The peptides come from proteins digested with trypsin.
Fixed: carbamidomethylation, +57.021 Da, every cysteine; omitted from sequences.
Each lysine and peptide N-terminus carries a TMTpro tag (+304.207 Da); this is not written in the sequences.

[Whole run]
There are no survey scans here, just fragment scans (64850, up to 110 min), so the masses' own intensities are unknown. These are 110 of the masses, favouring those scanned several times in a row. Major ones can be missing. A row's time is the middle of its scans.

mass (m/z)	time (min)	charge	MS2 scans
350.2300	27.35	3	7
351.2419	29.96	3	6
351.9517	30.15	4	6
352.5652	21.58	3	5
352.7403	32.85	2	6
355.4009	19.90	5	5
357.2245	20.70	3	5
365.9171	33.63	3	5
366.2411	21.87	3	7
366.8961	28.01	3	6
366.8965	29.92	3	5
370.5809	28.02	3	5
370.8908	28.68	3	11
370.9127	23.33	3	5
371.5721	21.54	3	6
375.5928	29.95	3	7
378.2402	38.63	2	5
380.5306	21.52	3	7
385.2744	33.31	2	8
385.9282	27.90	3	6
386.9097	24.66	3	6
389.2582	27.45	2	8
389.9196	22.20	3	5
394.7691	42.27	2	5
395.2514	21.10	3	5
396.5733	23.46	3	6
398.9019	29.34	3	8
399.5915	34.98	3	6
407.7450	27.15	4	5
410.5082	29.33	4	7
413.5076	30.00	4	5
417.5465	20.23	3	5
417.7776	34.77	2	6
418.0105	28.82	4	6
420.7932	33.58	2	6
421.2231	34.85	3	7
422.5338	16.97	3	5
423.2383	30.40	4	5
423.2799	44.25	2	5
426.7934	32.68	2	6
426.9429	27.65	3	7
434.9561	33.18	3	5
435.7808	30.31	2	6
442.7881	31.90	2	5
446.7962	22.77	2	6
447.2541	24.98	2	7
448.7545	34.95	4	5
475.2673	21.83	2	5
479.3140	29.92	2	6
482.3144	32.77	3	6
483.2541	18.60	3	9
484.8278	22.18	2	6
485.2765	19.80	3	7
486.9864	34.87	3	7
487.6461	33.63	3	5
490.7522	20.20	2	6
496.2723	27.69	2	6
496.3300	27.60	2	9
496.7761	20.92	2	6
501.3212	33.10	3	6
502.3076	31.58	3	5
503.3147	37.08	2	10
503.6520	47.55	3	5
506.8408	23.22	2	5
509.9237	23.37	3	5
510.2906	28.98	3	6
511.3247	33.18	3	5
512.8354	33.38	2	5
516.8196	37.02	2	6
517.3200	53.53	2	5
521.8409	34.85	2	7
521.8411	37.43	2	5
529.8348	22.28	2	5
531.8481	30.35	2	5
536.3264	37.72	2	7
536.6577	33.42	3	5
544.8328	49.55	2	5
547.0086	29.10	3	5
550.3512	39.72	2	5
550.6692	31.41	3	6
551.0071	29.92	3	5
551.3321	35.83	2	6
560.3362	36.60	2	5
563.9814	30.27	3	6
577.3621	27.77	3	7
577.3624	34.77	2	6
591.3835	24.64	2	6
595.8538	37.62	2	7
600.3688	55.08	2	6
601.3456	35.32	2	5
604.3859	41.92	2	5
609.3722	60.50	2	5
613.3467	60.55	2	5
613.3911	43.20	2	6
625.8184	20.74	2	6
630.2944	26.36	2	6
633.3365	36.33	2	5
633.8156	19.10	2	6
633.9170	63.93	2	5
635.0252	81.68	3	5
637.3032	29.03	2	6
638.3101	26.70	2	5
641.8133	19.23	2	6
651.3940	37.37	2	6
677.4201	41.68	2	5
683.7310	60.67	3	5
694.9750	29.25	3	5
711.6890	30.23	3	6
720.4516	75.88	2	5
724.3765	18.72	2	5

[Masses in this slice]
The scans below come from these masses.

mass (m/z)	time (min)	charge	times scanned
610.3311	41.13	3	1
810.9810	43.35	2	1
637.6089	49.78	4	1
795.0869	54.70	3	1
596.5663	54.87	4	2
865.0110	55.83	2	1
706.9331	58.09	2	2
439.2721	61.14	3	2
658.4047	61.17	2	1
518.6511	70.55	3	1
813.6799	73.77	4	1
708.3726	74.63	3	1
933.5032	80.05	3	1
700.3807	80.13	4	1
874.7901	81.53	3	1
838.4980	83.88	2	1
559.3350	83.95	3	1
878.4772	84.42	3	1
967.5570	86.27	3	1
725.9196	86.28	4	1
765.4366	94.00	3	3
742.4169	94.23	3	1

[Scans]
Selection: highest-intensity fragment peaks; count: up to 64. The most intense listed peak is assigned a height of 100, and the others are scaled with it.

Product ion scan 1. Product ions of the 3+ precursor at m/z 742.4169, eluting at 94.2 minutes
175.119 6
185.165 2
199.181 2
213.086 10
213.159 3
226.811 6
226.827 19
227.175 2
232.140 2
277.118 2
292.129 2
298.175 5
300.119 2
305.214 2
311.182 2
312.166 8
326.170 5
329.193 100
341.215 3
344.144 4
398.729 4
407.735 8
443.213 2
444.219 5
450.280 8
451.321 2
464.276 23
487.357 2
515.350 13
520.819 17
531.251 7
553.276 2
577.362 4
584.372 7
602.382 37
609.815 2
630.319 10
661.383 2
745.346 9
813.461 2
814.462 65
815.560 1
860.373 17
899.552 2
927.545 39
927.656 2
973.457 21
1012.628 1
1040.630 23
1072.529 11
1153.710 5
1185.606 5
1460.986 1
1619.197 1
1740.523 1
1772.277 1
Plausible peptides:
1. PLSPDILLVLDDVSDPGR (confidence 0.99)
Explained peaks: 329.193 [y3], 814.462 [b5], 927.545 [b6], 602.382 [b3], 1040.630 [b7], 973.457 [y9], 860.373 [y8], 515.350 [b2], 1072.529 [y10], 213.086 [internal PD], 630.319 [y6], 745.346 [y7], 312.166 [y3-17], 531.251 [y5], 584.372 [b3-18], 175.119 [y1], 298.175 [internal LSP], 326.170 [internal PDI], 1153.710 [b8], 444.219 [y4], 1185.606 [y11], 344.144 [internal LDD], 213.159 [internal LV], 227.175 [internal IL], 185.165 [internal LV-28], 311.182 [y3-18], 305.214 [intact tag], 487.357 [a2], 300.119 [internal SPD], 443.213 [internal VLDD], 899.552 [a6], 232.140 [y2], 199.181 [internal IL-28], 1012.628 [a7]

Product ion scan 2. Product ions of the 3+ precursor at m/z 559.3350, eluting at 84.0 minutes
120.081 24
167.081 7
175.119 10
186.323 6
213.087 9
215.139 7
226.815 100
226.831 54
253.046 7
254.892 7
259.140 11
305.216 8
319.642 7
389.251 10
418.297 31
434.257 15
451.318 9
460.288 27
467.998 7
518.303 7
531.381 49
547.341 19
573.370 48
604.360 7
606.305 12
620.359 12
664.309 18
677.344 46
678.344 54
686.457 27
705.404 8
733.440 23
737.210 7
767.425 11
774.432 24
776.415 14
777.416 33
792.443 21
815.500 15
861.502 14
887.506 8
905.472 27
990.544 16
Plausible peptides:
1. ILSDQEILAITR (confidence 0.99)
Explained peaks: 531.381 [b2], 573.370 [y5], 418.297 [b1], 460.288 [y4], 686.457 [y6], 733.440 [b4], 990.544 [b6], 815.500 [y7], 861.502 [b5], 259.140 [y2-17], 175.119 [y1], 389.251 [y3], 305.216 [intact tag]

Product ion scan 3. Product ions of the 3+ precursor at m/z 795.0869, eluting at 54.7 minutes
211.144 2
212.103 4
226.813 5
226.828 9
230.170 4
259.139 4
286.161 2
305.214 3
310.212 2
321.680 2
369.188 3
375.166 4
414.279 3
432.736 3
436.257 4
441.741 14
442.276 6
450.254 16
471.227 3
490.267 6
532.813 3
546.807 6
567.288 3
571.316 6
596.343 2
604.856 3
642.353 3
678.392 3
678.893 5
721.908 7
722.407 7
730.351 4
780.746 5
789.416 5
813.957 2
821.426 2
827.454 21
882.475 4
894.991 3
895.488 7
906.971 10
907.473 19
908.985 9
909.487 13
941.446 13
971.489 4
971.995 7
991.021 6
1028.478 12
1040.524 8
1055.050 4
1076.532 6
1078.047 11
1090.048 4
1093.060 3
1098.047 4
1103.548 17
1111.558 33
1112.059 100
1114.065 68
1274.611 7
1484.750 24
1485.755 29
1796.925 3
Plausible peptides:
1. HEATRPLVFSPNYYQTR (confidence 0.99)
Explained peaks: 1485.755 [y12 M+1], 1484.750 [y12], 827.454 [b12^2], 907.473 [y15^2 M+1], 450.254 [b5^2], 441.741 [b5-17^2], 941.446 [y7], 909.487 [b13^2 M+1], 1028.478 [y8], 906.971 [y15^2], 908.985 [b13^2], 971.995 [y16^2 M+1], 722.407 [b10^2 M+1], 721.908 [b10^2], 1274.611 [y10], 571.316 [b2], 442.276 [b1], 490.267 [b6-17^2], 546.807 [b7-17^2], 789.416 [p-17^3], 678.893 [b9^2 M+1], 971.489 [y16^2], 259.139 [y2-17], 730.351 [y5], 375.166 [internal PNY], 882.475 [b5-17], 642.353 [b3], 604.856 [b8^2], 567.288 [y4], 678.392 [b9^2], 305.214 [intact tag], 471.227 [y7^2], 414.279 [a1], 286.161 [b2^2], 321.680 [b3^2], 310.212 [internal PLV], 596.343 [b8-17^2]

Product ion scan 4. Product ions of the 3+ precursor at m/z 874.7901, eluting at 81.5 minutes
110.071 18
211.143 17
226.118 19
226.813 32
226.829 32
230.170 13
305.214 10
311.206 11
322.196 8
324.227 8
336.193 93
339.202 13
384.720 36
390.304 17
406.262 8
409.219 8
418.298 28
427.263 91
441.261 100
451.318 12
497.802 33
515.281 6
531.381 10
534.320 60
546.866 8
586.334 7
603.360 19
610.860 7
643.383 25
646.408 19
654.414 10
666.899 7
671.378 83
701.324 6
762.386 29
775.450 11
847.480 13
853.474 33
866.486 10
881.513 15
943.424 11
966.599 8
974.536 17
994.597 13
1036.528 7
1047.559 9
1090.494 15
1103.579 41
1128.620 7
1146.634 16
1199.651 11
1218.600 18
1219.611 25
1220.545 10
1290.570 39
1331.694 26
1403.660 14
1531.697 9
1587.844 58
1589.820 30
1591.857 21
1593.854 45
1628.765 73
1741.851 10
Plausible peptides:
1. TQHPLLPGAIAEFNQYEFSR (confidence 0.99)
Explained peaks: 441.261 [b5^2], 336.193 [b3^2], 671.378 [b3], 1628.765 [y14], 534.320 [b2], 1290.570 [y10], 384.720 [b4^2], 497.802 [b6^2], 643.383 [a3], 226.118 [internal PGA], 110.071 [immonium H], 211.143 [internal PL], 881.513 [b5], 1090.494 [y8], 1403.660 [y11], 994.597 [b6], 339.202 [internal LPGA], 943.424 [y7], 305.214 [intact tag], 1741.851 [y15], 406.262 [b1], 409.219 [y3], 966.599 [a6], 324.227 [internal PLL], 666.899 [b10^2], 701.324 [y5]
Likely co-fragmented peptide: LLDEGNTVPFIAR (2+, m/z 875.00): 531.381 [b2], 603.360 [y5], 646.408 [b3], 775.450 [b4], 974.536 [y9], 1047.559 [b7], 1103.579 [y10], 1146.634 [b8], 1331.694 [y12]

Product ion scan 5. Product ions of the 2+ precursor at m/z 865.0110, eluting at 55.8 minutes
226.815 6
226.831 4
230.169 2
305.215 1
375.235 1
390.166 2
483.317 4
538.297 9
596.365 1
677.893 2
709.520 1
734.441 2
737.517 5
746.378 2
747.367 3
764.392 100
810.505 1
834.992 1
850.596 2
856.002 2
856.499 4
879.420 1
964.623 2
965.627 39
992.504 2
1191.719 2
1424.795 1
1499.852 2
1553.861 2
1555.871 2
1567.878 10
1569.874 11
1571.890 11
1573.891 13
Plausible peptides:
1. KIDPEYLSR (confidence 0.99)
Explained peaks: 764.392 [y6], 965.627 [b3], 538.297 [y4], 737.517 [b1], 856.499 [p-17^2], 747.367 [y6-17], 746.378 [y6-18], 390.166 [internal PEY], 677.893 [b6^2], 856.002 [p-18^2], 734.441 [b7^2], 850.596 [b2], 1191.719 [b5], 992.504 [y8], 305.215 [intact tag], 596.365 [b5^2], 709.520 [a1], 879.420 [y7], 375.235 [y3]

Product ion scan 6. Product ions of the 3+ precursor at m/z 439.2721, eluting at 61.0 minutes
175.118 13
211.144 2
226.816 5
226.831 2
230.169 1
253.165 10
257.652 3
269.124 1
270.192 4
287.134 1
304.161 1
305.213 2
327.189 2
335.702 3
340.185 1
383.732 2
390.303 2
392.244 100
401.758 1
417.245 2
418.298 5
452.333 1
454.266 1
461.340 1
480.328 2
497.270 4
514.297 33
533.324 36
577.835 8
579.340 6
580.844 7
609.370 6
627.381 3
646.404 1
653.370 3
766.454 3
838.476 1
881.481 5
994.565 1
Plausible peptides:
1. IDLRPLER (confidence 0.99)
Explained peaks: 392.244 [y6^2], 533.324 [b2], 514.297 [y4], 175.118 [y1], 881.481 [y7-17], 418.298 [b1], 497.270 [y4-17], 270.192 [internal LR], 335.702 [y5^2], 257.652 [y4^2], 653.370 [y5-17], 766.454 [y6-17], 305.213 [intact tag], 211.144 [internal PL], 480.328 [internal LRPL], 417.245 [y3], 327.189 [y5-17^2], 390.303 [a1], 383.732 [y6-17^2], 401.758 [b4^2], 340.185 [internal PLE], 304.161 [y2], 287.134 [y2-17], 646.404 [b3]

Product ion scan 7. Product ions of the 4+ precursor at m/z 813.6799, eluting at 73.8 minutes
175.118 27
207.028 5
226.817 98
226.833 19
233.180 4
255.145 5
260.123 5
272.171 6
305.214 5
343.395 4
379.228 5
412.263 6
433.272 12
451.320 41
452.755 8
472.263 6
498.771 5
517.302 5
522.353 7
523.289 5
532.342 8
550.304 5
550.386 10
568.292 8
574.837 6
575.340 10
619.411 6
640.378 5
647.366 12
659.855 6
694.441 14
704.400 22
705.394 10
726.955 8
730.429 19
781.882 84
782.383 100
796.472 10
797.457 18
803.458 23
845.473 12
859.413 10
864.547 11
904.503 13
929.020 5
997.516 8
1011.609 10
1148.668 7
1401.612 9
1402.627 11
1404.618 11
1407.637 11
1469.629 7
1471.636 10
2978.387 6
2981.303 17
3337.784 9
Plausible peptides:
1. QVDGVTGTMNQQNDPTLHFGLGSVK (confidence 0.99)
Explained peaks: 451.320 [y1], 803.458 [b5], 730.429 [y11^2], 694.441 [y4], 904.503 [b6], 433.272 [b1], 647.366 [b3], 864.547 [y6], 550.386 [y2], 1011.609 [y7], 532.342 [b2], 1148.668 [y8], 574.837 [y8^2], 619.411 [y3-18], 305.214 [intact tag], 260.123 [internal TGT]

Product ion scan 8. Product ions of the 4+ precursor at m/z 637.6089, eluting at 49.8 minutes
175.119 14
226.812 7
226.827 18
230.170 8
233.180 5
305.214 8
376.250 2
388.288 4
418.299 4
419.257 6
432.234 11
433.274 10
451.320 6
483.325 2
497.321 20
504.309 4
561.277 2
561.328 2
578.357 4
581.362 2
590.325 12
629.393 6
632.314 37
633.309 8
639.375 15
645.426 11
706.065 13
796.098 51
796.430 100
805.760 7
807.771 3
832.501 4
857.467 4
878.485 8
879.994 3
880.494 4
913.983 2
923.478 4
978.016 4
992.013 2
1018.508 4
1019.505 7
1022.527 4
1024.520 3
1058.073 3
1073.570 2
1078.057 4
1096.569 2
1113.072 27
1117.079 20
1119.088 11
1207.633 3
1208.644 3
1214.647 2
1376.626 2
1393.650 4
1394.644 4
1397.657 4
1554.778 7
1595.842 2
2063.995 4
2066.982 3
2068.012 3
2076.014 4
Plausible peptides:
1. QAGKPYDKDAEWAR (confidence 0.99)
Explained peaks: 632.314 [y5], 497.321 [b4^2], 639.375 [b9^3], 175.119 [y1], 706.065 [b11^3], 590.325 [y7^2], 432.234 [y3], 433.274 [b1], 305.214 [intact tag], 1554.778 [y10], 504.309 [b2], 923.478 [internal PYDKD], 1058.073 [y13^2], 561.277 [y4], 561.328 [b3]

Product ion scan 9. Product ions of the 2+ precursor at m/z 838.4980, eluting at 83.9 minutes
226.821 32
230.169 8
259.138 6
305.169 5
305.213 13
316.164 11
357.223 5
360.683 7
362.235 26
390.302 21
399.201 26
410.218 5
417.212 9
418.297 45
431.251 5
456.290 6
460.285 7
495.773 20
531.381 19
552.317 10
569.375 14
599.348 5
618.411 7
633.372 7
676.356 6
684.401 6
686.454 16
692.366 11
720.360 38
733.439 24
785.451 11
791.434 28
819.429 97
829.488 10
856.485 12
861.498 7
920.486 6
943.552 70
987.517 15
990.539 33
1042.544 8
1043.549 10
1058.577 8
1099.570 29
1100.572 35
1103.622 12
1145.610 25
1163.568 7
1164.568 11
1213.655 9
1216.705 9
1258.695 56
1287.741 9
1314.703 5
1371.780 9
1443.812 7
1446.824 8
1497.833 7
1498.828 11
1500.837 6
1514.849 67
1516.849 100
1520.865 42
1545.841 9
The same neutral mass as scan 2, at another charge and at about the same time. Shared peaks include scan 2's b1, b2, b4, b5, b6, y4 and y6.
Plausible peptides:
1. ILSDQEILAITR (confidence 0.99)
Explained peaks: 943.552 [y8], 1258.695 [y11], 418.297 [b1], 990.539 [b6], 1145.610 [y10], 733.439 [b4], 390.302 [a1], 531.381 [b2], 686.454 [y6], 305.213 [intact tag], 1103.622 [b7], 829.488 [p-18^2], 1287.741 [b9], 1216.705 [b8], 1058.577 [y9], 861.498 [b5], 618.411 [b3], 460.285 [y4], 259.138 [y2-17]

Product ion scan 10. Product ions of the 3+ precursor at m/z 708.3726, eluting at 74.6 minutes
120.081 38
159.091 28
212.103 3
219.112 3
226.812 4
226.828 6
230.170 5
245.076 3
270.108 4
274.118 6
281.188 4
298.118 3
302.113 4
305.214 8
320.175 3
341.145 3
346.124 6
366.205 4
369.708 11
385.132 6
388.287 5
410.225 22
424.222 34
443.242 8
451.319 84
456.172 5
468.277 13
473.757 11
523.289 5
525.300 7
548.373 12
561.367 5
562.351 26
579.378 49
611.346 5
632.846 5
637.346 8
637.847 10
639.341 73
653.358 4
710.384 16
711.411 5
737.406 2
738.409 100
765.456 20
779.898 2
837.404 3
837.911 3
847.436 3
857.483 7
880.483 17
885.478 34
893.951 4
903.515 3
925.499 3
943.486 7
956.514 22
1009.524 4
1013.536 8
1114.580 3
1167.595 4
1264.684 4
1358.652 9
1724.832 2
Plausible peptides:
1. YGNVFAGTEDWQK (confidence 0.99)
Explained peaks: 738.409 [b4], 451.319 [y1], 639.341 [b3], 579.378 [y2], 120.081 [immonium F], 885.478 [b5], 159.091 [immonium W], 562.351 [y2-17], 956.514 [b6], 765.456 [y3], 880.483 [y4], 468.277 [b1], 1358.652 [b10], 305.214 [intact tag], 1013.536 [b7], 525.300 [b2], 857.483 [a5], 346.124 [internal TED], 274.118 [internal DW-28], 561.367 [y2-18], 611.346 [a3], 1009.524 [y5], 302.113 [internal DW], 1167.595 [y7], 1114.580 [b8], 219.112 [internal FA], 245.076 [internal ED]

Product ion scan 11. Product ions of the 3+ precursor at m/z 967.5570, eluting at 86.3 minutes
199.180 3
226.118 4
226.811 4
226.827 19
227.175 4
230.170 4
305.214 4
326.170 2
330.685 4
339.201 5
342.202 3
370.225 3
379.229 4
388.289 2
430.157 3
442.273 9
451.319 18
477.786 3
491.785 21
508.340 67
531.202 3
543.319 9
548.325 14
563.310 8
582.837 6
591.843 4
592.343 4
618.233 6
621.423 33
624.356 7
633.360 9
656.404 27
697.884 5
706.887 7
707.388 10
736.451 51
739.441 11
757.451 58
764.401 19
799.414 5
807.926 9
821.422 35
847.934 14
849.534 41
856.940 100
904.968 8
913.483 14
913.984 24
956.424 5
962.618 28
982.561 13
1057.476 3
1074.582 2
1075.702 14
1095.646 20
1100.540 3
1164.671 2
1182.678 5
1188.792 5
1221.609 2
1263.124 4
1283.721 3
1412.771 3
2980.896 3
Plausible peptides:
1. HTITPQLSTEDNALLLIDLGK (confidence 0.99)
Explained peaks: 856.940 [b13^2], 508.340 [y2], 757.451 [b4], 736.451 [y4], 849.534 [y5], 821.422 [b12^2], 621.423 [y3], 962.618 [y6], 656.404 [b3], 913.984 [b14^2 M+1], 491.785 [b6^2], 1095.646 [b7], 764.401 [b11^2], 451.319 [y1], 847.934 [b13-18^2], 548.325 [b7^2], 913.483 [b14^2], 1075.702 [y7], 982.561 [b6], 739.441 [b4-18], 707.388 [b10^2 M+1], 442.273 [b1], 633.360 [b9-18^2], 543.319 [b2], 904.968 [b14-17^2], 706.887 [b10^2], 582.837 [b8-18^2], 1182.678 [b8], 339.201 [internal PQL], 1188.792 [y8], 697.884 [b10-18^2], 592.343 [b8^2 M+1], 591.843 [b8^2], 305.214 [intact tag], 227.175 [internal LL], 379.229 [b4^2], 226.118 [internal PQ], 370.225 [b4-18^2], 342.202 [internal LID], 1283.721 [b9], 1412.771 [b10], 199.180 [internal LL-28], 430.157 [internal EDNA], 1164.671 [b8-18]

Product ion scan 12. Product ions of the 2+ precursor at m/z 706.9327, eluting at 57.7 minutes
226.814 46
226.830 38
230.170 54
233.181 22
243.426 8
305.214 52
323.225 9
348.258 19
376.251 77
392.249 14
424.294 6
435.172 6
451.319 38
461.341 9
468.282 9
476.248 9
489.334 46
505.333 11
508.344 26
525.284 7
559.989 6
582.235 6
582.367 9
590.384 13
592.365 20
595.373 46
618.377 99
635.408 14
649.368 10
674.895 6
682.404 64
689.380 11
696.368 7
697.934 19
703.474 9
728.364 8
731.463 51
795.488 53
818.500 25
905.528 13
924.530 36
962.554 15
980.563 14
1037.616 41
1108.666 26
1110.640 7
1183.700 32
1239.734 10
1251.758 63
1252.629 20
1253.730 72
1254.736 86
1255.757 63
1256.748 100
Plausible peptides:
1. ALELSSGK (confidence 0.99)
Explained peaks: 618.377 [b3], 376.251 [b1], 682.404 [y4], 795.488 [y5], 305.214 [intact tag], 731.463 [b4], 489.334 [b2], 595.373 [y3], 1037.616 [y7], 451.319 [y1], 924.530 [y6], 508.344 [y2], 818.500 [b5], 697.934 [p-18^2], 348.258 [a1], 962.554 [b7], 905.528 [b6], 590.384 [a3], 461.341 [a2]

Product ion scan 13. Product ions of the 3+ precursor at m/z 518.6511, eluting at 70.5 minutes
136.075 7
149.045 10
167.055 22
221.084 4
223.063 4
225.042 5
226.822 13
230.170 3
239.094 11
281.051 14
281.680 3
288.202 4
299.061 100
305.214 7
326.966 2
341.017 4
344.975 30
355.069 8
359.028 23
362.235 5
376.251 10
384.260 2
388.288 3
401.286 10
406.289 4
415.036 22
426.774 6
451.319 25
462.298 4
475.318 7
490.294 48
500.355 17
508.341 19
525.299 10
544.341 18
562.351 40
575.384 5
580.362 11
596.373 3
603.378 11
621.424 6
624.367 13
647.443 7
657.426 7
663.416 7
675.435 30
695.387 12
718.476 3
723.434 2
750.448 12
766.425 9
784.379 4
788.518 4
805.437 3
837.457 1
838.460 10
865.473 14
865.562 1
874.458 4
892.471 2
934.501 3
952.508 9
Plausible peptides:
1. GISILADEK (confidence 0.99)
Explained peaks: 562.351 [b3], 675.435 [b4], 451.319 [y1], 544.341 [b3-18], 695.387 [y3], 580.362 [y2], 766.425 [y4], 475.318 [b2], 305.214 [intact tag], 647.443 [a4], 657.426 [b4-18], 362.235 [b1], 788.518 [b5], 281.680 [y2-18^2]
Likely co-fragmented peptide: ANISDSYVLLR (3+, m/z 518.97): 288.202 [y2], 401.286 [y3], 490.294 [b2], 500.355 [y4], 603.378 [b3], 663.416 [y5], 750.448 [y6], 805.437 [b5], 865.473 [y7], 892.471 [b6], 952.508 [y8]

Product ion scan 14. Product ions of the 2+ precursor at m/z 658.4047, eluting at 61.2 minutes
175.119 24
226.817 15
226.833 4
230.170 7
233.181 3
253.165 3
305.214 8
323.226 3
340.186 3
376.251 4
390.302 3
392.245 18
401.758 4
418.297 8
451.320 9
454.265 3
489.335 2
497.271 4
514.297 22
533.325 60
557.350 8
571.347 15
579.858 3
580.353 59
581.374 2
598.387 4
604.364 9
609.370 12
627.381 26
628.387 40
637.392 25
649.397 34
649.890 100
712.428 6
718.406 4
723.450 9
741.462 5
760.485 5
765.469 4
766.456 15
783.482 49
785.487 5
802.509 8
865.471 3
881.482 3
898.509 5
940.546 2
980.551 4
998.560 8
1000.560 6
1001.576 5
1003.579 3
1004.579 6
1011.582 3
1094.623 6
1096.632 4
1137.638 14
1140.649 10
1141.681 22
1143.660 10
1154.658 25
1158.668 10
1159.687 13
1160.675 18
The same neutral mass as scan 6, at another charge and at about the same time. Shared peaks include scan 6's b1, b2, b4^2, y1, y4 and y6^2.
Plausible peptides:
1. IDLRPLER (confidence 0.80)
Explained peaks: 649.890 [p-17^2], 533.325 [b2], 783.482 [y6], 649.397 [p-18^2], 175.119 [y1], 514.297 [y4], 1141.681 [b7], 392.245 [y6^2], 766.456 [y6-17], 571.347 [b7^2], 802.509 [b4], 418.297 [b1], 305.214 [intact tag], 785.487 [b4-17], 898.509 [y7], 765.469 [y6-18], 497.271 [y4-17], 401.758 [b4^2], 340.186 [internal PLE], 881.482 [y7-17], 390.302 [a1]

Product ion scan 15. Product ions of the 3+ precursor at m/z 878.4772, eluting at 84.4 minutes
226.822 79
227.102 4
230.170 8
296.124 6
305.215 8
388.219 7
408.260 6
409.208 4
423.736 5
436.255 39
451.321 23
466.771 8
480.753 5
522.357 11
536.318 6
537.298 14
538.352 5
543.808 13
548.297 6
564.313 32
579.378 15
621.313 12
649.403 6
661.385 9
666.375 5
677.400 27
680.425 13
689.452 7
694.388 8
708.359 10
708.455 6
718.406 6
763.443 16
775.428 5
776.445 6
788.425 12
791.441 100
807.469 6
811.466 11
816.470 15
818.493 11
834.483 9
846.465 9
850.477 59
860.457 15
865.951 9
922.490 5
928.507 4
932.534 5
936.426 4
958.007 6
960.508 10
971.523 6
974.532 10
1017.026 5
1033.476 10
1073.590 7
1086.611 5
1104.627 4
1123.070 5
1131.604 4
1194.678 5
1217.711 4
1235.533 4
Plausible peptides:
1. DGALGGANLGTSDLLYMTGAK (confidence 0.99)
Explained peaks: 451.321 [y1], 579.378 [y3], 680.425 [y4], 811.466 [y5], 522.357 [y2], 960.508 [b8], 974.532 [y6], 846.465 [b7], 661.385 [b4], 305.215 [intact tag], 1073.590 [b9], 548.297 [b3], 718.406 [b5], 775.428 [b6]

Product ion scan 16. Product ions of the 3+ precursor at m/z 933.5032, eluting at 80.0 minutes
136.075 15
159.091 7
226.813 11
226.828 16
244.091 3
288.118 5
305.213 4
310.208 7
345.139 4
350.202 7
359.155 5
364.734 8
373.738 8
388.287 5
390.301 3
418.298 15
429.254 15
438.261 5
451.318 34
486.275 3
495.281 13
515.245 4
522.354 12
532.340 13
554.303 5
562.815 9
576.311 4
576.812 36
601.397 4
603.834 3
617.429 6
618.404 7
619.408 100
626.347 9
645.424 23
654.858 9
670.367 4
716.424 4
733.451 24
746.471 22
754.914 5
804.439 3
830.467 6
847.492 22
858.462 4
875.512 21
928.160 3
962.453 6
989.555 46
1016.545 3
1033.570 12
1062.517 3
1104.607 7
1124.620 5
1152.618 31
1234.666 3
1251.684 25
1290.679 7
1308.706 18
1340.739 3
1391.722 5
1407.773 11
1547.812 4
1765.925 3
Plausible peptides:
1. INITENYVGVTGEAWNNPAK (confidence 0.99)
Explained peaks: 619.408 [y3], 989.555 [b6], 451.318 [y1], 1152.618 [b7], 1251.684 [b8], 733.451 [y4], 645.424 [b3], 847.492 [y5], 746.471 [b4], 875.512 [b5], 1308.706 [b9], 418.298 [b1], 136.075 [immonium Y], 532.340 [b2], 1033.570 [y6], 522.354 [y2], 1407.773 [b10], 159.091 [immonium W], 1104.607 [y7], 310.208 [y3^2], 1290.679 [y9], 617.429 [a3], 830.467 [y5-17], 1124.620 [a7], 1391.722 [y10], 359.155 [internal TGEA], 288.118 [internal TGE], 345.139 [internal TEN], 305.213 [intact tag], 601.397 [y3-18], 716.424 [y4-17], 1547.812 [y12], 1016.545 [y6-17], 244.091 [internal EN], 1234.666 [b8-17], 390.301 [a1], 1765.925 [b14]

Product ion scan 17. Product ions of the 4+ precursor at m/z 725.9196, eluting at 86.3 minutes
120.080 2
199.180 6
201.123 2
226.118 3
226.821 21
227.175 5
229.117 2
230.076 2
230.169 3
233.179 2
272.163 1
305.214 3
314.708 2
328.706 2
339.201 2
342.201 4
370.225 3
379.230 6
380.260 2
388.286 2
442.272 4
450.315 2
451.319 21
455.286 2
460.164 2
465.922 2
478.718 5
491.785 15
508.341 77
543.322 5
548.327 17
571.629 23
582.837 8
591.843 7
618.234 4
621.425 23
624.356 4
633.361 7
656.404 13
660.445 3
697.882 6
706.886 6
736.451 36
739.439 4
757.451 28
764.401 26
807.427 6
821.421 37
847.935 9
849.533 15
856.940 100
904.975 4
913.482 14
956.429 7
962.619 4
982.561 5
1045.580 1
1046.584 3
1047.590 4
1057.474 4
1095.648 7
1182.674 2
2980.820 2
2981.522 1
Same neutral mass as scan 11, at another charge and at about the same time. The peaks in common include scan 11's b13^2, b14^2, y1, y2, y3, y4, y5 and y6.
Plausible peptides:
1. HTITPQLSTEDNALLLIDLGK (confidence 0.99)
Explained peaks: 856.940 [b13^2], 508.341 [y2], 821.421 [b12^2], 736.451 [y4], 757.451 [b4], 764.401 [b11^2], 621.425 [y3], 451.319 [y1], 548.327 [b7^2], 849.533 [y5], 491.785 [b6^2], 913.482 [b14^2], 656.404 [b3], 847.935 [b13-18^2], 582.837 [b8-18^2], 633.361 [b9-18^2], 1095.648 [b7], 591.843 [b8^2], 706.886 [b10^2], 379.230 [b4^2], 697.882 [b10-18^2], 199.180 [internal LL-28], 227.175 [internal LL], 543.322 [b2], 982.561 [b6], 739.439 [b4-18], 442.272 [b1], 904.975 [b14-17^2], 962.619 [y6], 342.201 [internal LID], 305.214 [intact tag], 370.225 [b4-18^2], 226.118 [internal PQ], 328.706 [b3^2], 1182.674 [b8], 455.286 [internal LLID], 229.117 [internal ID], 201.123 [internal LS], 339.201 [internal PQL], 230.076 [internal DN], 460.164 [internal TEDN], 272.163 [b2^2]

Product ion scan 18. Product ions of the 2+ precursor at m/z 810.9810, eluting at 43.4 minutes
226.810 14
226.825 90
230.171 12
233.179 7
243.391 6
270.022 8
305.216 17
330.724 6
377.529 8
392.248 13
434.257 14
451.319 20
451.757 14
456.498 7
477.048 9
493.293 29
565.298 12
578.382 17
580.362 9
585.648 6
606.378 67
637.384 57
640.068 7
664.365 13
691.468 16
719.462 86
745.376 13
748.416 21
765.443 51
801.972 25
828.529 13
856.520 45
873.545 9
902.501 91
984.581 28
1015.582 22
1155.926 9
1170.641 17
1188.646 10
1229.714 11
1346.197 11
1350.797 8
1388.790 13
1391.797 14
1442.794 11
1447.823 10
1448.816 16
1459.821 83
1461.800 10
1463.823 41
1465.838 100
Plausible peptides:
1. STLIHQGEK (confidence 0.99)
Explained peaks: 902.501 [y5], 719.462 [b4], 606.378 [b3], 637.384 [y3], 765.443 [y4], 856.520 [b5], 493.293 [b2], 984.581 [b6], 801.972 [p-18^2], 1015.582 [y6], 748.416 [y4-17], 451.319 [y1], 305.216 [intact tag], 1170.641 [b8], 578.382 [a3], 691.468 [a4], 451.757 [y5^2], 828.529 [a5], 392.248 [b1], 1229.714 [y8], 580.362 [y2]

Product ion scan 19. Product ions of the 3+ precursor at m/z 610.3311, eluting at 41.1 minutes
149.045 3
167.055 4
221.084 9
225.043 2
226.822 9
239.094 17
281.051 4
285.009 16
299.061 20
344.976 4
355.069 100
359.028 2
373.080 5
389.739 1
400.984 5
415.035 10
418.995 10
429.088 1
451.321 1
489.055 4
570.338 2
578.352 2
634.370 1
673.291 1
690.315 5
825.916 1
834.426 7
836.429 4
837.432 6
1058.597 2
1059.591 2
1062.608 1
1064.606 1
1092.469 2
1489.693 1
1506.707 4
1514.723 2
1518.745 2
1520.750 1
Plausible peptides:
1. KWTDQSGQDR (confidence 0.90)
Explained peaks: 690.315 [y6], 570.338 [b4^2], 1092.469 [y9], 634.370 [b5^2], 673.291 [y6-17]

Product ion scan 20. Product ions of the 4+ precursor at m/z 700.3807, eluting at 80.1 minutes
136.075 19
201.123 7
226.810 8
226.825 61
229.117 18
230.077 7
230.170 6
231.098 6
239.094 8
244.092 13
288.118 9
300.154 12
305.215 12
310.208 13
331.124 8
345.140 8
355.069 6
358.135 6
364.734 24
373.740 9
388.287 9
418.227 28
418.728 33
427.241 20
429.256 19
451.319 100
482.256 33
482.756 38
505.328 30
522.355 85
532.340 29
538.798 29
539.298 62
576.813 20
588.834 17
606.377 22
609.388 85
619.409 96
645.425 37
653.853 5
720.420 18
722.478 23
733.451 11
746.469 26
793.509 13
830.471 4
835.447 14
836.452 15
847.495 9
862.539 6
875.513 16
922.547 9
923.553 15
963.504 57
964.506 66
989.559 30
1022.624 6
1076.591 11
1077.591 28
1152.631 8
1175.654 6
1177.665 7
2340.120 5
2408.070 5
Same neutral mass as scan 16, in a different charge state and at about the same time. Recurring here: scan 16's b5, b6, y1, y2, y3, y3^2, y4 and y5.
Plausible peptides:
1. INITENYVGVTGEAWNNPAK (confidence 0.99)
Explained peaks: 451.319 [y1], 619.409 [y3], 522.355 [y2], 645.425 [b3], 989.559 [b6], 505.328 [y2-17], 532.340 [b2], 746.469 [b4], 136.075 [immonium Y], 875.513 [b5], 310.208 [y3^2], 305.215 [intact tag], 733.451 [y4], 847.495 [y5], 288.118 [internal TGE], 345.140 [internal TEN], 830.471 [y5-17]
Likely co-fragmented peptide: SLTNDQIVEALSAK (3+, m/z 699.74): 606.377 [b3], 609.388 [y3], 720.420 [b4], 793.509 [y5], 835.447 [b5], 922.547 [y6], 963.504 [b6], 1076.591 [b7], 1175.654 [b8]

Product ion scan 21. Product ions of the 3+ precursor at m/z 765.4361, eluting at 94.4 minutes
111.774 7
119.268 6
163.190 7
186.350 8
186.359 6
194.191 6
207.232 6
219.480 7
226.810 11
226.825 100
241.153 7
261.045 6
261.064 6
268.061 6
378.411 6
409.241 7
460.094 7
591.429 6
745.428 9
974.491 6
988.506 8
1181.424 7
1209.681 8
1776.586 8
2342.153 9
Plausible peptides: unknown

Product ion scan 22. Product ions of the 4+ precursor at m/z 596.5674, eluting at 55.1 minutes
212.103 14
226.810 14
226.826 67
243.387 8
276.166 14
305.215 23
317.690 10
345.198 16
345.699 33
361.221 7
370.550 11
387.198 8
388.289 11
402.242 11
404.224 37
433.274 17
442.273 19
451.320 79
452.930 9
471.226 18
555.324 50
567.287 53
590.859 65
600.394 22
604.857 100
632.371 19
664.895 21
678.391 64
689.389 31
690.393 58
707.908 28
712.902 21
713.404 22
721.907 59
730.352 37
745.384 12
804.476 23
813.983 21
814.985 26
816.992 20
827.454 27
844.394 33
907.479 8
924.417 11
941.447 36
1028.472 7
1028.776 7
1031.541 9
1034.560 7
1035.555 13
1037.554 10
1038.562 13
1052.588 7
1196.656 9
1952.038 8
Same neutral mass as scan 3, in a different charge state and at about the same time. Shared peaks include that scan's b9^2, b10^2, b12^2, y4, y5, y7, y7^2 and y8.
Plausible peptides:
1. HEATRPLVFSPNYYQTR (confidence 0.99)
Explained peaks: 604.857 [b8^2], 678.391 [b9^2], 721.907 [b10^2], 567.287 [y4], 555.324 [b7^2], 404.224 [y3], 730.352 [y5], 941.447 [y7], 844.394 [y6], 827.454 [b12^2], 305.215 [intact tag], 713.404 [b10-18^2 M+1], 712.902 [b10-18^2], 442.273 [b1], 471.226 [y7^2], 212.103 [internal PN], 276.166 [y2], 370.550 [b7^3], 924.417 [y7-17], 387.198 [y3-17], 1028.472 [y8]

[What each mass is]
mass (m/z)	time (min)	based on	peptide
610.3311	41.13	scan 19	KWTDQSGQDR
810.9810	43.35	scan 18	STLIHQGEK
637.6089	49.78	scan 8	QAGKPYDKDAEWAR
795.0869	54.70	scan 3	HEATRPLVFSPNYYQTR
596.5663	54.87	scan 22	HEATRPLVFSPNYYQTR
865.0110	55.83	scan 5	KIDPEYLSR
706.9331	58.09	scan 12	ALELSSGK
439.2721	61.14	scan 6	IDLRPLER
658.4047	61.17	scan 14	IDLRPLER (uncertain)
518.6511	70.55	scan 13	GISILADEK
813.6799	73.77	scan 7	QVDGVTGTMNQQNDPTLHFGLGSVK
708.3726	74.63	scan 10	YGNVFAGTEDWQK
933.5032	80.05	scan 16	INITENYVGVTGEAWNNPAK
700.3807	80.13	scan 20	INITENYVGVTGEAWNNPAK
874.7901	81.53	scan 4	TQHPLLPGAIAEFNQYEFSR
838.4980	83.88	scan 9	ILSDQEILAITR
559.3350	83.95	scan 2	ILSDQEILAITR
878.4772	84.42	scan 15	DGALGGANLGTSDLLYMTGAK
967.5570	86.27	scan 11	HTITPQLSTEDNALLLIDLGK
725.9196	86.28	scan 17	HTITPQLSTEDNALLLIDLGK
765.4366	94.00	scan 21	unassigned
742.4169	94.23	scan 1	PLSPDILLVLDDVSDPGR